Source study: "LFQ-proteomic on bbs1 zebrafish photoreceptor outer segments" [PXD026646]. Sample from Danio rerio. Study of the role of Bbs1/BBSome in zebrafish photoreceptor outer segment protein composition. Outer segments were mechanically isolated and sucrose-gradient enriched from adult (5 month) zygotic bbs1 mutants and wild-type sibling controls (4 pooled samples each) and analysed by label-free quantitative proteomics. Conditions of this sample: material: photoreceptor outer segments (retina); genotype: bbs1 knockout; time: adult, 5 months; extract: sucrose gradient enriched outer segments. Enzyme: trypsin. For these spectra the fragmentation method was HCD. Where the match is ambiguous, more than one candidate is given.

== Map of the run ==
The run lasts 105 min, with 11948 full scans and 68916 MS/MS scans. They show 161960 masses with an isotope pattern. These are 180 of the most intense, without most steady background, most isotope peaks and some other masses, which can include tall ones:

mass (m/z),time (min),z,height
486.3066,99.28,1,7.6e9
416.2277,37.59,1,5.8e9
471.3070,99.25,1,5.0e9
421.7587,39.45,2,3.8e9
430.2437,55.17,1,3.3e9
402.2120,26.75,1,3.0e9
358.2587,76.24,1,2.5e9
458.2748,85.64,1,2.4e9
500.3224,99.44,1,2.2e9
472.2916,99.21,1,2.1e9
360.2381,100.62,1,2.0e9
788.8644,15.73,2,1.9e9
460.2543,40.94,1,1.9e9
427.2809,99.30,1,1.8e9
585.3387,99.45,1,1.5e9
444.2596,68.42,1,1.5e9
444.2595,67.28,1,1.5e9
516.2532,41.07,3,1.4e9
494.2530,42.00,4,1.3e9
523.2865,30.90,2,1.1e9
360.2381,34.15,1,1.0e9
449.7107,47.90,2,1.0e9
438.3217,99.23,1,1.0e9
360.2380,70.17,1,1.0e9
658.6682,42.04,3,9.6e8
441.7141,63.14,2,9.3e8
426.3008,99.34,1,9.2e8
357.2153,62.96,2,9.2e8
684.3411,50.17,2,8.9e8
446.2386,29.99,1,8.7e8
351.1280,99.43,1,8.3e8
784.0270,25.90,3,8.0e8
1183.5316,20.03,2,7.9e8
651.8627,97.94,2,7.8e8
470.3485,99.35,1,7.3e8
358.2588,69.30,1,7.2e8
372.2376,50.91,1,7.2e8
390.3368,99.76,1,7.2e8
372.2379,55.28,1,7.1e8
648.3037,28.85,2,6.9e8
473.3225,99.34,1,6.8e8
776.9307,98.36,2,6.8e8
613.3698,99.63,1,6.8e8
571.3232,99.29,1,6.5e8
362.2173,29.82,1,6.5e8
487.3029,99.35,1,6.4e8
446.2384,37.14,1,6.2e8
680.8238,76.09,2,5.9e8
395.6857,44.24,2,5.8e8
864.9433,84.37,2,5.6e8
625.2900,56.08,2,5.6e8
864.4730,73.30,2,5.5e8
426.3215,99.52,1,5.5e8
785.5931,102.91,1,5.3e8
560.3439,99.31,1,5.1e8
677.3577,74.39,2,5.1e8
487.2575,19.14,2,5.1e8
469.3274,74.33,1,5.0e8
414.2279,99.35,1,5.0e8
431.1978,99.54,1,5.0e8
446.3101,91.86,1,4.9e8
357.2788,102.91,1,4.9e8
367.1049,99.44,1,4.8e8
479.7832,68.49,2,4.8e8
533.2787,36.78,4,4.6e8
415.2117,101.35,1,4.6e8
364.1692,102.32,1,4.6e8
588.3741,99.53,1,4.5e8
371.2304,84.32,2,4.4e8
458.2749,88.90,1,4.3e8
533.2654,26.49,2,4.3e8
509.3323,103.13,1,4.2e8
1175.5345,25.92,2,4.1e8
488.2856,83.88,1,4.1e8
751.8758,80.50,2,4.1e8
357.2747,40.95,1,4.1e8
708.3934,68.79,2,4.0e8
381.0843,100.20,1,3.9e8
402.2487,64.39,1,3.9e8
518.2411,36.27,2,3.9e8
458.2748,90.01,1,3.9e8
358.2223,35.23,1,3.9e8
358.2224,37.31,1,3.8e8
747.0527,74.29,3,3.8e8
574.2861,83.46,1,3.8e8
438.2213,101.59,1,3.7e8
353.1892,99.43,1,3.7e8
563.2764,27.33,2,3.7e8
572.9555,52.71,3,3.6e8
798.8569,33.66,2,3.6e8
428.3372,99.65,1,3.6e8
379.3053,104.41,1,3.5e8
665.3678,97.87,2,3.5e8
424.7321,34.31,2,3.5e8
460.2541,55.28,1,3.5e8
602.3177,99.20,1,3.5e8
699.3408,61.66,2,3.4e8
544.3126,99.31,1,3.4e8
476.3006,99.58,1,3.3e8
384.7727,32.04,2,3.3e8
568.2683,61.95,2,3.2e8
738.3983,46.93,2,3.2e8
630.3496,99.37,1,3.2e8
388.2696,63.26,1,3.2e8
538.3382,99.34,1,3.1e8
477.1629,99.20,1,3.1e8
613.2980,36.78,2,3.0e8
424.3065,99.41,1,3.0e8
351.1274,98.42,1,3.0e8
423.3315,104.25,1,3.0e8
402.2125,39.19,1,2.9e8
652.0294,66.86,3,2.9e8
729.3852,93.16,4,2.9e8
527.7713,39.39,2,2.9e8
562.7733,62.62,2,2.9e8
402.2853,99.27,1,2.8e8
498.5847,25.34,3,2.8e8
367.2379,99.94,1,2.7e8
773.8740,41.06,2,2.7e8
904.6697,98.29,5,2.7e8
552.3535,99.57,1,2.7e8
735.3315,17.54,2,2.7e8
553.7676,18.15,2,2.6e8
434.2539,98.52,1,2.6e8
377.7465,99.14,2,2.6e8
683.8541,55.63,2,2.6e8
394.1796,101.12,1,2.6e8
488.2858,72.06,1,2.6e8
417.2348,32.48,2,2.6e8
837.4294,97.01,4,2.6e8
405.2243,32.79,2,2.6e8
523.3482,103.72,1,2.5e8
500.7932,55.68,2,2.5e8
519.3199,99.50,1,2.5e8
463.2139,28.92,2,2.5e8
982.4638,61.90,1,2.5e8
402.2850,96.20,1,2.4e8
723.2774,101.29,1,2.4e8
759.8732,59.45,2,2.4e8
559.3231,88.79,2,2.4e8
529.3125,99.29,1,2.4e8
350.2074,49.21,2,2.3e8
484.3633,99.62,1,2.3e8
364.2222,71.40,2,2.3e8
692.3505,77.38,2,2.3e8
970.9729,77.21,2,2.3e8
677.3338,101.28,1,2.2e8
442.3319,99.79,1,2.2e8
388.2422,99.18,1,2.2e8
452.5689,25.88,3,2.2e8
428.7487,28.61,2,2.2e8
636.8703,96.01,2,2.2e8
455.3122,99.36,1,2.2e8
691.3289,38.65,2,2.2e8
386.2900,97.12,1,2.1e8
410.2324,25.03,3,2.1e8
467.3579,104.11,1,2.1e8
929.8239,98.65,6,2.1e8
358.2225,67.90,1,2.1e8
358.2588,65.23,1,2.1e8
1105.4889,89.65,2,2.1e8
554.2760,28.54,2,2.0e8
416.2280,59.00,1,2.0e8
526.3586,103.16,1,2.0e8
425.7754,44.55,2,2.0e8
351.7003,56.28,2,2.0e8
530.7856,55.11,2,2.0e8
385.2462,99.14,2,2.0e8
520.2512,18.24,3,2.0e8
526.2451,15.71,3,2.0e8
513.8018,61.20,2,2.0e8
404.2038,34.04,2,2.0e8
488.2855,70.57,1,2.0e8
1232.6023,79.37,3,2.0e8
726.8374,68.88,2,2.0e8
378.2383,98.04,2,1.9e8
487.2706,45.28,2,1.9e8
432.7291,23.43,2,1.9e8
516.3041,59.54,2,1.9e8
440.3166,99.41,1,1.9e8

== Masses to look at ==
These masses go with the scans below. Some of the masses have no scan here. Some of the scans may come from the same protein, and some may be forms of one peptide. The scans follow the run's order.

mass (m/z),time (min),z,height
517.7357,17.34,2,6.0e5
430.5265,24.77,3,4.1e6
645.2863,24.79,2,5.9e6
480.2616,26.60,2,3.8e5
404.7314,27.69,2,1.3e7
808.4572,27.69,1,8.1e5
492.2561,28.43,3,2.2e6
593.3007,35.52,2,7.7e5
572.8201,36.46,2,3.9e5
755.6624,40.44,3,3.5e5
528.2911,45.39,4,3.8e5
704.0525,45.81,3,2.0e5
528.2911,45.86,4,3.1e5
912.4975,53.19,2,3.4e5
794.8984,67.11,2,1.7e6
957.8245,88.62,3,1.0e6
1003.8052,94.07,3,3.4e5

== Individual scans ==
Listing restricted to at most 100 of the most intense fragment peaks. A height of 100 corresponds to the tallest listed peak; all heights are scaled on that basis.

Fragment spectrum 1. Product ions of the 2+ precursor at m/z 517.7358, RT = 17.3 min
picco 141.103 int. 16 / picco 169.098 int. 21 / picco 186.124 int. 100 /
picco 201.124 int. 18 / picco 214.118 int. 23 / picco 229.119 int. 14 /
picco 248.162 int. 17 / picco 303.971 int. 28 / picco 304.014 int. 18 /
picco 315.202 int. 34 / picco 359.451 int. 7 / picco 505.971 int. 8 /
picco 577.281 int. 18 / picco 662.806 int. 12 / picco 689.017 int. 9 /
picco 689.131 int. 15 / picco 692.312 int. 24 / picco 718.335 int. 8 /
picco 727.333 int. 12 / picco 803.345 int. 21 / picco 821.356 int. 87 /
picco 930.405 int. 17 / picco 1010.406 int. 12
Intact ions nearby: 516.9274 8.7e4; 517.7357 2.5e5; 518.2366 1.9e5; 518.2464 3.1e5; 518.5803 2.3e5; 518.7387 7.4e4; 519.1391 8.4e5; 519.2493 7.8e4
Candidates:
#1 NVEDEAETK (prob. 99%)
Ions assigned:
y2 248.162
y5 577.281
y6 692.312
y7 821.356
b2 214.118
y7-H2O 803.345
a2 186.124
internal VE-CO 201.124
internal VE 229.119

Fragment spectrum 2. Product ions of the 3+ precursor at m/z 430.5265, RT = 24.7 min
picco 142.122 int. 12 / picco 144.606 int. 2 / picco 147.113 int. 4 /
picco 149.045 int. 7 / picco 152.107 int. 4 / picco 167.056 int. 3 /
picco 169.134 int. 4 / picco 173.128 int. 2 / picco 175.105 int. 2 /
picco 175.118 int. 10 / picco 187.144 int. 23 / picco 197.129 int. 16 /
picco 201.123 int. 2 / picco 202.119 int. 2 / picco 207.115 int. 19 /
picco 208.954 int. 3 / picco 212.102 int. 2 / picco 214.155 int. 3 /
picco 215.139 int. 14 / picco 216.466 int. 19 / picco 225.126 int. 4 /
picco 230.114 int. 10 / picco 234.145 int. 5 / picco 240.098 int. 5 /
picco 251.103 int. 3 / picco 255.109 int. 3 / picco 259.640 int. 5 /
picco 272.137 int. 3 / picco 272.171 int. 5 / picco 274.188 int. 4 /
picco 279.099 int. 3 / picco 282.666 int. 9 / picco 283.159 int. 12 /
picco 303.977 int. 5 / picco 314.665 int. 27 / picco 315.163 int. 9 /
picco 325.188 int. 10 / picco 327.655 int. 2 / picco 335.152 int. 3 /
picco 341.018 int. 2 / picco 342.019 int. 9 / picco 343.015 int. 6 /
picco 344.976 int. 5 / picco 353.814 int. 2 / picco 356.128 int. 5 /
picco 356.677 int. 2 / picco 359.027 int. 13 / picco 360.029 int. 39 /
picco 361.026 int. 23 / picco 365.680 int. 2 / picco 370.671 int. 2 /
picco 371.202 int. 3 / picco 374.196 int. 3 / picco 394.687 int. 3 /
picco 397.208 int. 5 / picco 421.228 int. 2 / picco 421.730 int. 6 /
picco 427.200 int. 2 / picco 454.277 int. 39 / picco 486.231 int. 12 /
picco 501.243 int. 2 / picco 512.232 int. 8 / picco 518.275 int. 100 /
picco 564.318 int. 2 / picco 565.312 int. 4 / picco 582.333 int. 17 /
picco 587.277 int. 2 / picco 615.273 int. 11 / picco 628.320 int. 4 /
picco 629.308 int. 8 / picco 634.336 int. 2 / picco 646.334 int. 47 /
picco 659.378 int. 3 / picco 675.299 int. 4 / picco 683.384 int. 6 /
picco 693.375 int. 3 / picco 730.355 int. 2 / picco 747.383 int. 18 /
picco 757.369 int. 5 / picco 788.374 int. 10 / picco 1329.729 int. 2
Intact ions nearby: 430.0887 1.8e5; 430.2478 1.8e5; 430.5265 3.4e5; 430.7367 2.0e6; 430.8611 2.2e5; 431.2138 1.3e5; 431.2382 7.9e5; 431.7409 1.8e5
Candidates:
#1 DRVDEYDYSK (prob. 90%)
Ions assigned:
y1 147.113
y2 234.145
y3 397.208
y4 512.232
y5 675.299
b2 272.137
b3 371.202
b4 486.231
b5 615.273
b2-NH3 255.109
a5 587.277

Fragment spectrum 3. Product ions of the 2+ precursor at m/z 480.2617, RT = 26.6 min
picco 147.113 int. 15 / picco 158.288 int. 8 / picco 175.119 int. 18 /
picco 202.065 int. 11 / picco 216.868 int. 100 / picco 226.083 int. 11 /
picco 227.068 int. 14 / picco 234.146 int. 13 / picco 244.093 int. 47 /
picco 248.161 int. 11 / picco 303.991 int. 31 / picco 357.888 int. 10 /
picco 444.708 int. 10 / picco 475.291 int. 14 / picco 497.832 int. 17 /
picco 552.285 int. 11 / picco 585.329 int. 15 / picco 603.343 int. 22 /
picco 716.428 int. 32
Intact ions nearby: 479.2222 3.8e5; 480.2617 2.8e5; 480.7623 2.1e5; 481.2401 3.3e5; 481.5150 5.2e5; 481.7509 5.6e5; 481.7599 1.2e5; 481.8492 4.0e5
Candidates:
#1 DQIQQLSK (prob. 99%)
Ions assigned:
y1 147.113
y2 234.146
y4 475.291
y5 603.343
y6 716.428
b2 244.093
y5-H2O 585.329
b2-H2O 226.083
b2-NH3 227.068

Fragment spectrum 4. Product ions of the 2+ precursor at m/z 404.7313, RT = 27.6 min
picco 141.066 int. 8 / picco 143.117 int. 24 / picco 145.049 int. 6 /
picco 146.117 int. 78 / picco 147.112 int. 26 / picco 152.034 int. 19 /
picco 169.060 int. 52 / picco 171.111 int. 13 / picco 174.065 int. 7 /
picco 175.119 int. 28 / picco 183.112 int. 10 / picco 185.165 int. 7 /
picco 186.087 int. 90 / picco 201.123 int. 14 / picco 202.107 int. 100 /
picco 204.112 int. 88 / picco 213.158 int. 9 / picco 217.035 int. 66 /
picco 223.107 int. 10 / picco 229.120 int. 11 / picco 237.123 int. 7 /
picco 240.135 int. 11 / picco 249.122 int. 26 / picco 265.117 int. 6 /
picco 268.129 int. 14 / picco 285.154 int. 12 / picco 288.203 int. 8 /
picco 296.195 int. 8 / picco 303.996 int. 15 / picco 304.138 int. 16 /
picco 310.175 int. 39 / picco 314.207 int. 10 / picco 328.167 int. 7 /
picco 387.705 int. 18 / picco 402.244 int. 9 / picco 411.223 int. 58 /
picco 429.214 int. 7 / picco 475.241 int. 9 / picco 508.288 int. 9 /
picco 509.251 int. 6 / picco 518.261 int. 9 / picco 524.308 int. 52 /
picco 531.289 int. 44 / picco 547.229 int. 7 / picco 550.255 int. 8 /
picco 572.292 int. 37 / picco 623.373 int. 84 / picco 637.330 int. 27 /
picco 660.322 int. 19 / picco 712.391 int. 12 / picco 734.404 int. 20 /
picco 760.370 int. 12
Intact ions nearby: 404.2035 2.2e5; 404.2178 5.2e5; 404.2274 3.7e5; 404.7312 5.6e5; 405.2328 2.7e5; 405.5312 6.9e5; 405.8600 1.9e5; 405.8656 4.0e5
Candidates:
#1 GQVITYK (prob. 99%)
Ions assigned:
y1 147.112
y2 310.175
y3 411.223
y4 524.308
y5 623.373
b2 186.087
b3 285.154
y6-NH3 734.404
b2-NH3 169.060
b3-NH3 268.129
internal VIT-H2O 296.195
internal VIT 314.207

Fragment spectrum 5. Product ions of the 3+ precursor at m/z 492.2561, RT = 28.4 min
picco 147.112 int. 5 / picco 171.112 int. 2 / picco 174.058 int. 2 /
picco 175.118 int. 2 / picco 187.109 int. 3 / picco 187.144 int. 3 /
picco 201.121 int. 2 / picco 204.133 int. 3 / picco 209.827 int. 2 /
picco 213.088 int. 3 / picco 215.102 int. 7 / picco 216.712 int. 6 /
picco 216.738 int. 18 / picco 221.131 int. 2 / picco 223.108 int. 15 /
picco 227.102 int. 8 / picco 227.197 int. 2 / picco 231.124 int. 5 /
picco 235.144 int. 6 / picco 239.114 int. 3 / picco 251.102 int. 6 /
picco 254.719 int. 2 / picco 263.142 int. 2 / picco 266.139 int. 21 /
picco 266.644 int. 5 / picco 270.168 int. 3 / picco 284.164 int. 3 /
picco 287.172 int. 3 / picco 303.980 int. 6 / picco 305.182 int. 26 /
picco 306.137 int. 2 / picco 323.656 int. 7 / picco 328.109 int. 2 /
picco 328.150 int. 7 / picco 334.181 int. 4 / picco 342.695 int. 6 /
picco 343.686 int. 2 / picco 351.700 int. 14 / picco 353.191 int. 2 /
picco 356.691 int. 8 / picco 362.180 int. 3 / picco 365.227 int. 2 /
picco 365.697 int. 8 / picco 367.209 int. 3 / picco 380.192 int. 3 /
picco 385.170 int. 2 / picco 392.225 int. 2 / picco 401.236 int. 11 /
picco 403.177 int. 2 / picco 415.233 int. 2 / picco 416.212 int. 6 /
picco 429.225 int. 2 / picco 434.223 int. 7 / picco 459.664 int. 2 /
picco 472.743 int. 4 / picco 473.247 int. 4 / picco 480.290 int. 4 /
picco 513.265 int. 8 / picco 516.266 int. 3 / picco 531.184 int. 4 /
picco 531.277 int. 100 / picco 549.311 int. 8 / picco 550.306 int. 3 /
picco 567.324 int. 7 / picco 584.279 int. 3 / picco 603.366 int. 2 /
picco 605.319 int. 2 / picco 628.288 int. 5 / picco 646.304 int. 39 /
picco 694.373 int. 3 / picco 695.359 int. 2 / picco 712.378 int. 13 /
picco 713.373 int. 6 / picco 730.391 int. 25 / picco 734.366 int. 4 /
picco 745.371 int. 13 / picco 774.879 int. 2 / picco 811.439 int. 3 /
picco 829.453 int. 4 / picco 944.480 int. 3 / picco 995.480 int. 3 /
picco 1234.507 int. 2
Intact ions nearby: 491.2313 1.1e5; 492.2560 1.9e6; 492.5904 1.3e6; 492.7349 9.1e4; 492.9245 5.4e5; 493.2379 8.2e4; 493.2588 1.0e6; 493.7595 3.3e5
Candidates:
#1 KHTLSYVDPETGK (prob. 99%)
Ions assigned:
y1 147.112
y2 204.133
y3 305.182
y4 434.223
y5 531.277
y5²⁺ 266.139
y6 646.304
y6²⁺ 323.656
y7 745.371
y9 995.480
b3 367.209
b4 480.290
b5 567.324
b5²⁺ 284.164
b6 730.391
b6²⁺ 365.697
b7 829.453
b7²⁺ 415.233
b8 944.480
b8²⁺ 472.743
y2-NH3 187.109
y3-H2O 287.172
y4-H2O 416.212
y5-H2O 513.265
y6-H2O 628.288
b5-H2O 549.311
b5-NH3 550.306
b6-H2O 712.378
b6-NH3 713.373
b6-H2O²⁺ 356.691
b7-H2O 811.439
internal LS 201.121
internal DP 213.088
internal VD 215.102
internal SY-CO 223.108
internal PE 227.102
internal HT 239.114
internal SY 251.102
internal PET 328.150
internal PETG 385.170
b8²⁺ M+1 473.247

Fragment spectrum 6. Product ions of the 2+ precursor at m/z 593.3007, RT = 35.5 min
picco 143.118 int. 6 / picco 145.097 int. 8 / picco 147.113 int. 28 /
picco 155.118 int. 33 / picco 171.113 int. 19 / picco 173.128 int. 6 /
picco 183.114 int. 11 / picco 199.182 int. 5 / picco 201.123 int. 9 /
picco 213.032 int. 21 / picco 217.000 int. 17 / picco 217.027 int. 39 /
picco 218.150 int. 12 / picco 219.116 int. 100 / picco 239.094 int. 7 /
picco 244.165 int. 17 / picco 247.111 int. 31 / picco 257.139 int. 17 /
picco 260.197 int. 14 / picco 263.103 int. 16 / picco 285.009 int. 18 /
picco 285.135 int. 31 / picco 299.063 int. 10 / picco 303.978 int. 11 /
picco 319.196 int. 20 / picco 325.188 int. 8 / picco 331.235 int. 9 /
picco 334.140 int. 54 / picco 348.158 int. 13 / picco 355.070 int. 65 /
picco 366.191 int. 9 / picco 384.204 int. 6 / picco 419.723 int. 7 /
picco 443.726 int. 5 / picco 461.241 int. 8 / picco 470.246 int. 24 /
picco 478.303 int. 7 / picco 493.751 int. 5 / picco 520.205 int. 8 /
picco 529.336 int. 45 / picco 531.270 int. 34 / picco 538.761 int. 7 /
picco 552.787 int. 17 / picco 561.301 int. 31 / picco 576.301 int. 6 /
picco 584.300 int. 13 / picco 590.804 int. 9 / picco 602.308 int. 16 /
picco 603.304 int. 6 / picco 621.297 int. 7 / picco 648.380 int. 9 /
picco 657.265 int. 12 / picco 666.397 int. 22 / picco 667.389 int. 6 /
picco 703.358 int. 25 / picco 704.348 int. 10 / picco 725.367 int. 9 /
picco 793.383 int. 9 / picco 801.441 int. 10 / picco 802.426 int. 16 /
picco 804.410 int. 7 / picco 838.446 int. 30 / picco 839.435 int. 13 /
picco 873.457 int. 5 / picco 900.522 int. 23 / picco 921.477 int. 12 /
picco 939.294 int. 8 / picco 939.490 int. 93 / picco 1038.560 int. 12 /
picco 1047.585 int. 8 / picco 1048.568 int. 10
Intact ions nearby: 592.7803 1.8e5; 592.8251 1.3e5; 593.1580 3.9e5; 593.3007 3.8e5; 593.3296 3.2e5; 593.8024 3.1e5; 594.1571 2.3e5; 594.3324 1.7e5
Candidates: no reliable match

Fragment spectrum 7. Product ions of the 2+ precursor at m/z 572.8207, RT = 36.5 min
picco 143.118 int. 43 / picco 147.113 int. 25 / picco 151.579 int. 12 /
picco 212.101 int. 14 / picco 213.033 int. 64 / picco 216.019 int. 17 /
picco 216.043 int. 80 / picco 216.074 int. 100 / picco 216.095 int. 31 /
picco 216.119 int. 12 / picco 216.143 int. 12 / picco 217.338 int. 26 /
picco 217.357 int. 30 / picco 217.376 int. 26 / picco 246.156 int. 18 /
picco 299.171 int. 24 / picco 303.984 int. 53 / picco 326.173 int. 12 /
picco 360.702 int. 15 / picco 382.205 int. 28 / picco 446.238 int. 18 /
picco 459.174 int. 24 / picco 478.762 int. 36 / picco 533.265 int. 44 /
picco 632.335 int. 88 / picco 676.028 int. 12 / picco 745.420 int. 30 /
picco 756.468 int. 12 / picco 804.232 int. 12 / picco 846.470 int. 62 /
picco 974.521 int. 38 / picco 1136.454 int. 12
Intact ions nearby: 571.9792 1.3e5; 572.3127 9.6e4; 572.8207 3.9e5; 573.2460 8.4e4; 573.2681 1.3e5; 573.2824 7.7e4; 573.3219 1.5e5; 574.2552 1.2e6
Candidates:
#1 AVQTIVSAEAR (prob. 99%)
Ions assigned:
y2 246.156
y4 446.238
y5 533.265
y6 632.335
y7 745.420
y8 846.470
y9 974.521
b3 299.171
y9-H2O²⁺ 478.762
b4-H2O 382.205
a2 143.118

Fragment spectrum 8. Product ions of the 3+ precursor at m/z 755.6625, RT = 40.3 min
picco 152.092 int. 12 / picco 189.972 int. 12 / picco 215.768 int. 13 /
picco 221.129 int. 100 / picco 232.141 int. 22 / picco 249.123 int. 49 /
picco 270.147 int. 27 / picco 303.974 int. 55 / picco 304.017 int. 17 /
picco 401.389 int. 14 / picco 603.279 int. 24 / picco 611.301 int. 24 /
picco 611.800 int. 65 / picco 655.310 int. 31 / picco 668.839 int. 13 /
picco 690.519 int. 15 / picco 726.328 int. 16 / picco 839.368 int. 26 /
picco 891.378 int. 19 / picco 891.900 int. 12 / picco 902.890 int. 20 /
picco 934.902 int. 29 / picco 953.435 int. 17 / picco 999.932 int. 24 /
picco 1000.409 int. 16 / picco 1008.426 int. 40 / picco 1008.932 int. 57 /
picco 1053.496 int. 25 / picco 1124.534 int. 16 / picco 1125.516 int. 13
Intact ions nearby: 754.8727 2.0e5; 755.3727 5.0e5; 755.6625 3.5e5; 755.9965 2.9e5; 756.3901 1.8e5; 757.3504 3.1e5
Candidates:
#1 TFFSC[Carbamidomethyl]TSAHTSTGDGNAM[Oxidation]VTR picked at isotope +1 (prob. 60%)
Ions assigned:
y17²⁺ 891.378
y18²⁺ 934.902
y19²⁺ 1008.426
b2 249.123
y19-NH3²⁺ 999.932
a2 221.129
y19²⁺ M+1 1008.932

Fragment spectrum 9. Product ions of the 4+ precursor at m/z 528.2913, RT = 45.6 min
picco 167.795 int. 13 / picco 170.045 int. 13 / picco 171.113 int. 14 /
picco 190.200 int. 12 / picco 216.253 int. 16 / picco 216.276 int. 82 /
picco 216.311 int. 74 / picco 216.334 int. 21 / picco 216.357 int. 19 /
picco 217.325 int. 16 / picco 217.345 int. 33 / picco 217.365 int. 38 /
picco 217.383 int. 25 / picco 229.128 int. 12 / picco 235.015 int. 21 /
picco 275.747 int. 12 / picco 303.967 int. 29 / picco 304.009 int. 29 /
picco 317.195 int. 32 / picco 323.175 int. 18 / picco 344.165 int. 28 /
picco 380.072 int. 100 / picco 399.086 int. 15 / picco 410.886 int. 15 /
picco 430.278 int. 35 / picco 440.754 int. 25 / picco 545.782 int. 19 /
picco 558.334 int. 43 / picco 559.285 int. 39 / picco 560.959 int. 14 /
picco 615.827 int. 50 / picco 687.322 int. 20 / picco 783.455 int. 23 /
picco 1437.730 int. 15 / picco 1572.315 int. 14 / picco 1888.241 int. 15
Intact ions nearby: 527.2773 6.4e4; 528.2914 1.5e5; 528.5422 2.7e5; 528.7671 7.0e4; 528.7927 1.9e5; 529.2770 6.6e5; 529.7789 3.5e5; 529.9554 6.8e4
Candidates:
#1 DHVHLQLHHLPPQQLAAR (prob. 90%)
Ions assigned:
y3 317.195
y4 430.278
y5 558.334
y7 783.455
y8²⁺ 440.754
b9²⁺ 559.285
b10²⁺ 615.827
b10³⁺ 410.886
b14³⁺ 560.959
y2-NH3 229.128

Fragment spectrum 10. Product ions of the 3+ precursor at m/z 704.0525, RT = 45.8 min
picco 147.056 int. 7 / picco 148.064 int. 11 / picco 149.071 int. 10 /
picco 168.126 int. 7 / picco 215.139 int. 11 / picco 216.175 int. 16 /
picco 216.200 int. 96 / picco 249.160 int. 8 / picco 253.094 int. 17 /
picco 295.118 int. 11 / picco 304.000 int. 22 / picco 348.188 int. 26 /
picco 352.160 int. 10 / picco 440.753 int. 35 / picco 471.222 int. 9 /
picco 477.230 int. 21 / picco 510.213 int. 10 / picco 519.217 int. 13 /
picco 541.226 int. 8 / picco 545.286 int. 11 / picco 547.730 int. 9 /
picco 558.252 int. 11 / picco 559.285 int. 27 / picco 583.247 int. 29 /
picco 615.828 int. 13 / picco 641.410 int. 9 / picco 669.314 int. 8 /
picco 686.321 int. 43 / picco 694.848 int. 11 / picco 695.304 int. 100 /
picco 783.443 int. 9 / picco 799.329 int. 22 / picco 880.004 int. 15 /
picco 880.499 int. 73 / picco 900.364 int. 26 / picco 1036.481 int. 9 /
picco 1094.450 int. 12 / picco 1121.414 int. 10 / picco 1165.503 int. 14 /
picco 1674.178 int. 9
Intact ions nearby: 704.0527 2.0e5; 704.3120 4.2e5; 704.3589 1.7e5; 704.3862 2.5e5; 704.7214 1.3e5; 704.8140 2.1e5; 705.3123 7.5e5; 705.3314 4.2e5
The same neutral mass as scan 9, in a different charge state and at about the same time. The peaks in common include that scan's b9²⁺, b10²⁺, y7 and y8²⁺.
Candidates:
#1 DHVHLQLHHLPPQQLAAR (prob. 90%)
Ions assigned:
y7 783.443
y8 880.499
y8²⁺ 440.753
y15²⁺ 880.004
b2 253.094
b3 352.160
b9²⁺ 559.285
b10²⁺ 615.828

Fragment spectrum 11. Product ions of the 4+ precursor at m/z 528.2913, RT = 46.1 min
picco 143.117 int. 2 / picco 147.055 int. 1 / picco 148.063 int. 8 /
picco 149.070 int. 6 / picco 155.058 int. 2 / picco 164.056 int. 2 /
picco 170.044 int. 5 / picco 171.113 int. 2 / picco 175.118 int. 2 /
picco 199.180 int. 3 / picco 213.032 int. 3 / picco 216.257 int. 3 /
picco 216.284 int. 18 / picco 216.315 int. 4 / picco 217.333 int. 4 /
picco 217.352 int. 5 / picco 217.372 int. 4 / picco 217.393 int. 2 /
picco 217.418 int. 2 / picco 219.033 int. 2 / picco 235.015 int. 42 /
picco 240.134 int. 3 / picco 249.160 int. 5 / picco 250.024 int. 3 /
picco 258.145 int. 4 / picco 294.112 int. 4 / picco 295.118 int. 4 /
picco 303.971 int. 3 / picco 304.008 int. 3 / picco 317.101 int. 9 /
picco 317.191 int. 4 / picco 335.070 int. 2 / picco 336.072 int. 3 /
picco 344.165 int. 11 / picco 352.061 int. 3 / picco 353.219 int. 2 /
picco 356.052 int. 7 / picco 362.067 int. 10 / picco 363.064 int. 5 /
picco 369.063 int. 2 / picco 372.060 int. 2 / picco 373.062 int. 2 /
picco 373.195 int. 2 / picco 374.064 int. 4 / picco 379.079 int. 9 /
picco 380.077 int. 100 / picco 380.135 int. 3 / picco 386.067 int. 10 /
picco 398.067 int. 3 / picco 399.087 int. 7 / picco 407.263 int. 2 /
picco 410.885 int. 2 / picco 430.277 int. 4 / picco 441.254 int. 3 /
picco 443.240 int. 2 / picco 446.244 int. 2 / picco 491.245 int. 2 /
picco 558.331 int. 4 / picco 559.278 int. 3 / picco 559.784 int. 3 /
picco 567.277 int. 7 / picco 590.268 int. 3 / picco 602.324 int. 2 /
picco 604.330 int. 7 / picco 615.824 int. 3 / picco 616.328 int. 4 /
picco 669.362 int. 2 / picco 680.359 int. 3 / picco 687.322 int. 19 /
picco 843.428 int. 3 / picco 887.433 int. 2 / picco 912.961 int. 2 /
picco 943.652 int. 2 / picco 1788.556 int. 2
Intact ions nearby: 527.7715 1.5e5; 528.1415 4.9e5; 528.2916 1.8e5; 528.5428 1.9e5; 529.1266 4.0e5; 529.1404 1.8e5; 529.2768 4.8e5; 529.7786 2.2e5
Same precursor as scan 9. Shared peaks include scan 9's b9²⁺, b10²⁺, b10³⁺, y3, y4 and y5.
Candidates:
#1 DHVHLQLHHLPPQQLAAR (prob. 90%)
Ions assigned:
y1 175.118
y3 317.191
y4 430.277
y5 558.331
b7 843.428
b9²⁺ 559.278
b9³⁺ 373.195
b10²⁺ 615.824
b10³⁺ 410.885
b11³⁺ 443.240
y6-NH3 669.362
b9²⁺ M+1 559.784
b10²⁺ M+1 616.328

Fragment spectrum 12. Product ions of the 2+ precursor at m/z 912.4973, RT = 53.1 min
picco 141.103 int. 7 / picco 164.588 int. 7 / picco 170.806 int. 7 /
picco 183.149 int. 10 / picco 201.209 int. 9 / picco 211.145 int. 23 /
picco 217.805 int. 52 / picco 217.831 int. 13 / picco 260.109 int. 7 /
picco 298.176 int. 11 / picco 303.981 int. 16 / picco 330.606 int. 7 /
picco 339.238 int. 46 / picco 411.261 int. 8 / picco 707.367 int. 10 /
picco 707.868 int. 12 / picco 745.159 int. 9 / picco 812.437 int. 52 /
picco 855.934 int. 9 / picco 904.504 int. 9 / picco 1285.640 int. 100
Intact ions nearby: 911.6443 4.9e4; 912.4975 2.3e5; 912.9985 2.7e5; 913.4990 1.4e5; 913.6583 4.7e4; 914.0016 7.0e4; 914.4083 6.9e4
Candidates:
#1 LSPLKPNAGEASVANLDK (prob. 60%)
Ions assigned:
y13 1285.640
y14²⁺ 707.367
y16²⁺ 812.437
b3 298.176
b4 411.261
internal PL-CO 183.149
internal PL 211.145
internal PLK 339.238
y14²⁺ M+1 707.868

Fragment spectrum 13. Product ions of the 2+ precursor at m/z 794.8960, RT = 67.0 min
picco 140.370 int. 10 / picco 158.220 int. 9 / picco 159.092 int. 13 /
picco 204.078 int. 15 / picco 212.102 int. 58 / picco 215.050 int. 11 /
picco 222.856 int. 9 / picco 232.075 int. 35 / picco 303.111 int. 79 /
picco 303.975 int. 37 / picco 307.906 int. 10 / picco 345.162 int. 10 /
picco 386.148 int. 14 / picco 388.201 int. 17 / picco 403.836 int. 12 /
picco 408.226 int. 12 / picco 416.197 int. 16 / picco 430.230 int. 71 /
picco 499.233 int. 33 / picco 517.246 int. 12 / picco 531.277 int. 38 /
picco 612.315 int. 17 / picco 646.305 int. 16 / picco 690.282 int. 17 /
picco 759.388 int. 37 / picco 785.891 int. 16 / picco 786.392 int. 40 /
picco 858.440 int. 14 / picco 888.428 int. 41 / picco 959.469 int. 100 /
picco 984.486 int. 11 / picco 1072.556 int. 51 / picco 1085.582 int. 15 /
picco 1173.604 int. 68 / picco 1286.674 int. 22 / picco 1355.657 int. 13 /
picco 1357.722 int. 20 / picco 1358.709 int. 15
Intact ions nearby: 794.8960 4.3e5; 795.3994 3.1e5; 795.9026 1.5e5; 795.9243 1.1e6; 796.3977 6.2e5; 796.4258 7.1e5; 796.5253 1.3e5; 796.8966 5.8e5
Candidates:
#1 AC[Carbamidomethyl]ALTIAEIDTPGEK (prob. 99%)
Ions assigned:
y4 430.230
y5 531.277
y6 646.305
y7 759.388
y8 888.428
y9 959.469
y10 1072.556
y11 1173.604
y12 1286.674
y13 1357.722
b2 232.075
b3 303.111
b4 416.197
b5 517.246
b5-H2O 499.233
b6-H2O 612.315
a2 204.078
a4 388.201
parent-H2O²⁺ 785.891
parent-NH3²⁺ 786.392
internal C[Carbamidomethyl]AL 345.162

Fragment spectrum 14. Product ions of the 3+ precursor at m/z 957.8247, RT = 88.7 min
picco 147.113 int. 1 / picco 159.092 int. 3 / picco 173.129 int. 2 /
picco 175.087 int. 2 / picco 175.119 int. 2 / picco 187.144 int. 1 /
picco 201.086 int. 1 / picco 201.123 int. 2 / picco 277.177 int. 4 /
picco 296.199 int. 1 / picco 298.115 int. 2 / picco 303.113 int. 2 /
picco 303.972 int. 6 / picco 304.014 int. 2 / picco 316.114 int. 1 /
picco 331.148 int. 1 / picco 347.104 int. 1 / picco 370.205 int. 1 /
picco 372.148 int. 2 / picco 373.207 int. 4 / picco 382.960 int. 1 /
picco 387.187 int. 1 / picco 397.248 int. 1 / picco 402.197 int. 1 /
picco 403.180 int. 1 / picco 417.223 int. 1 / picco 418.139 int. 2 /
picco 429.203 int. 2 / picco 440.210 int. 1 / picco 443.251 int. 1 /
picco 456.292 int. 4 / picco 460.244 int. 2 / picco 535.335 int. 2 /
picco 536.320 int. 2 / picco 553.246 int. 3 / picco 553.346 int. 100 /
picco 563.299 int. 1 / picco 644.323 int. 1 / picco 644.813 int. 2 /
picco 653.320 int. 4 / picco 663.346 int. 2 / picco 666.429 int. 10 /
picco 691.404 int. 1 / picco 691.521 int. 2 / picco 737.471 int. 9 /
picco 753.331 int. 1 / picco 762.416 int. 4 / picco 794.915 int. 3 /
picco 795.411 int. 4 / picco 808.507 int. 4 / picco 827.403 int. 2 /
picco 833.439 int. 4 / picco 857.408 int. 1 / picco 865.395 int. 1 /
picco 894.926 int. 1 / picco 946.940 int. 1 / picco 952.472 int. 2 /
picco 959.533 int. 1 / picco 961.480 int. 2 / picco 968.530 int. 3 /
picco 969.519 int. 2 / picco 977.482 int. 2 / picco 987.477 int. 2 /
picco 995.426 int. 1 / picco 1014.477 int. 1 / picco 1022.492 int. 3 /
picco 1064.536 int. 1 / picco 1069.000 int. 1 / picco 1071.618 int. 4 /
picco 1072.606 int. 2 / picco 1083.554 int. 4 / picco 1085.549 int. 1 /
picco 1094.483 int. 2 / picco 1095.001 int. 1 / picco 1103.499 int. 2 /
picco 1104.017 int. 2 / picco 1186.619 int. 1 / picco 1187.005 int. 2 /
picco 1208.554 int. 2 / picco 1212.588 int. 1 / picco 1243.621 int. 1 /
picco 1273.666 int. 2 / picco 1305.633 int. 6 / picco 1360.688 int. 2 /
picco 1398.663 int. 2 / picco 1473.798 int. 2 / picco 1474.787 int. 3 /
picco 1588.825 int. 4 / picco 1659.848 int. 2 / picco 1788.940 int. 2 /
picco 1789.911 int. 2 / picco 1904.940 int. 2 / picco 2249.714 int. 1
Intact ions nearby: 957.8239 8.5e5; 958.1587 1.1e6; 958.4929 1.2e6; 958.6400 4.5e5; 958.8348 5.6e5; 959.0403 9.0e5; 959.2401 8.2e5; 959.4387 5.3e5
Candidates:
#1 VTLEYRPVIDSSLDAEDC[Carbamidomethyl]AAIPPAIR (prob. 99%)
Ions assigned:
y1 175.119
y4 456.292
y5 553.346
y5²⁺ 277.177
y6 666.429
y7 737.471
y8 808.507
y9 968.530
y10 1083.554
y11 1212.588
y13 1398.663
b2 201.123
b4 443.251
b6 762.416
b9 1071.618
b9²⁺ 536.320
b11 1273.666
b12 1360.688
b13 1473.798
b14 1588.825
b14²⁺ 794.915
b15 1659.848
b17²⁺ 952.472
b20²⁺ 1103.499
b3-H2O 296.199
b20-NH3²⁺ 1095.001
a2 173.129
internal AE 201.086
internal C[Carbamidomethyl]AA 303.113
internal DAE 316.114
internal DC[Carbamidomethyl]A 347.104
internal SLDA 387.187
internal IDSS 403.180
internal YRP 417.223
internal DC[Carbamidomethyl]AA 418.139
b14²⁺ M+1 795.411

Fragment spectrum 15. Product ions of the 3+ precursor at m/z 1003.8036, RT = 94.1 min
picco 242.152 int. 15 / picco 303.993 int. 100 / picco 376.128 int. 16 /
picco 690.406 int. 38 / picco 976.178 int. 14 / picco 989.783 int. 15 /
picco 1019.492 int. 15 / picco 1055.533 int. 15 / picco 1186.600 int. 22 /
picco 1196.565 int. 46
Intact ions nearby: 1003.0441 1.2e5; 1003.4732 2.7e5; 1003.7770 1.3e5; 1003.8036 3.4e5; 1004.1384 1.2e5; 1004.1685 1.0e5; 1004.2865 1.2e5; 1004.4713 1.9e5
Candidates:
#1 LQC[Carbamidomethyl]TNPDAAIENASAEHPITMVFMGYK picked at isotope +1 (prob. 60%)
Ions assigned:
y10 1186.600
y18²⁺ 1019.492
y22²⁺ 1196.565
b2 242.152
internal C[Carbamidomethyl]TN 376.128

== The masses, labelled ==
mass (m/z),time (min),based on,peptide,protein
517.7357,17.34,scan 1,NVEDEAETK,palm1b
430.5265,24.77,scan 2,DRVDEYDYSK,sdha
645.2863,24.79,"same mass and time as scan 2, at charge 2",DRVDEYDYSK,sdha
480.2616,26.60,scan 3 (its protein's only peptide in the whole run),DQIQQLSK,dag1 (rests on one peptide)
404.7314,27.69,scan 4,GQVITYK,sdha
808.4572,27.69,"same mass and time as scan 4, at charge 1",GQVITYK,sdha
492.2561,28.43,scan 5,KHTLSYVDPETGK,sdha
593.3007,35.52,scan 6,unknown,-
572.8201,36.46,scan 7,AVQTIVSAEAR,sdha
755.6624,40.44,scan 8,TFFSC[Carbamidomethyl]TSAHTSTGDGNAM[Oxidation]VTR picked at isotope +1 (uncertain),"sdha, if the peptide is right"
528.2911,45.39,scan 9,DHVHLQLHHLPPQQLAAR,sdha
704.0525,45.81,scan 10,DHVHLQLHHLPPQQLAAR,sdha
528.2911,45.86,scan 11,DHVHLQLHHLPPQQLAAR,sdha
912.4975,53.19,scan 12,LSPLKPNAGEASVANLDK (uncertain),"sdha, if the peptide is right"
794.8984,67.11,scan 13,AC[Carbamidomethyl]ALTIAEIDTPGEK,sdha
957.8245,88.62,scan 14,VTLEYRPVIDSSLDAEDC[Carbamidomethyl]AAIPPAIR,sdha
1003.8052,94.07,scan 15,LQC[Carbamidomethyl]TNPDAAIENASAEHPITMVFMGYK picked at isotope +1 (uncertain),"palm1b, if the peptide is right"

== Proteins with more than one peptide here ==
- Scans 2, 4, 5, 7, 9, 10, 11, 13 and 14: 7 peptides of Succinate dehydrogenase [ubiquinone] flavoprotein subunit, mitochondrial (sdha, Q7ZVF3). These scans cover residues 359-376, 416-422, 463-477, 572-582, 596-605 and 621-659 of its 661 residues. Scans 8 and 12 may belong here too.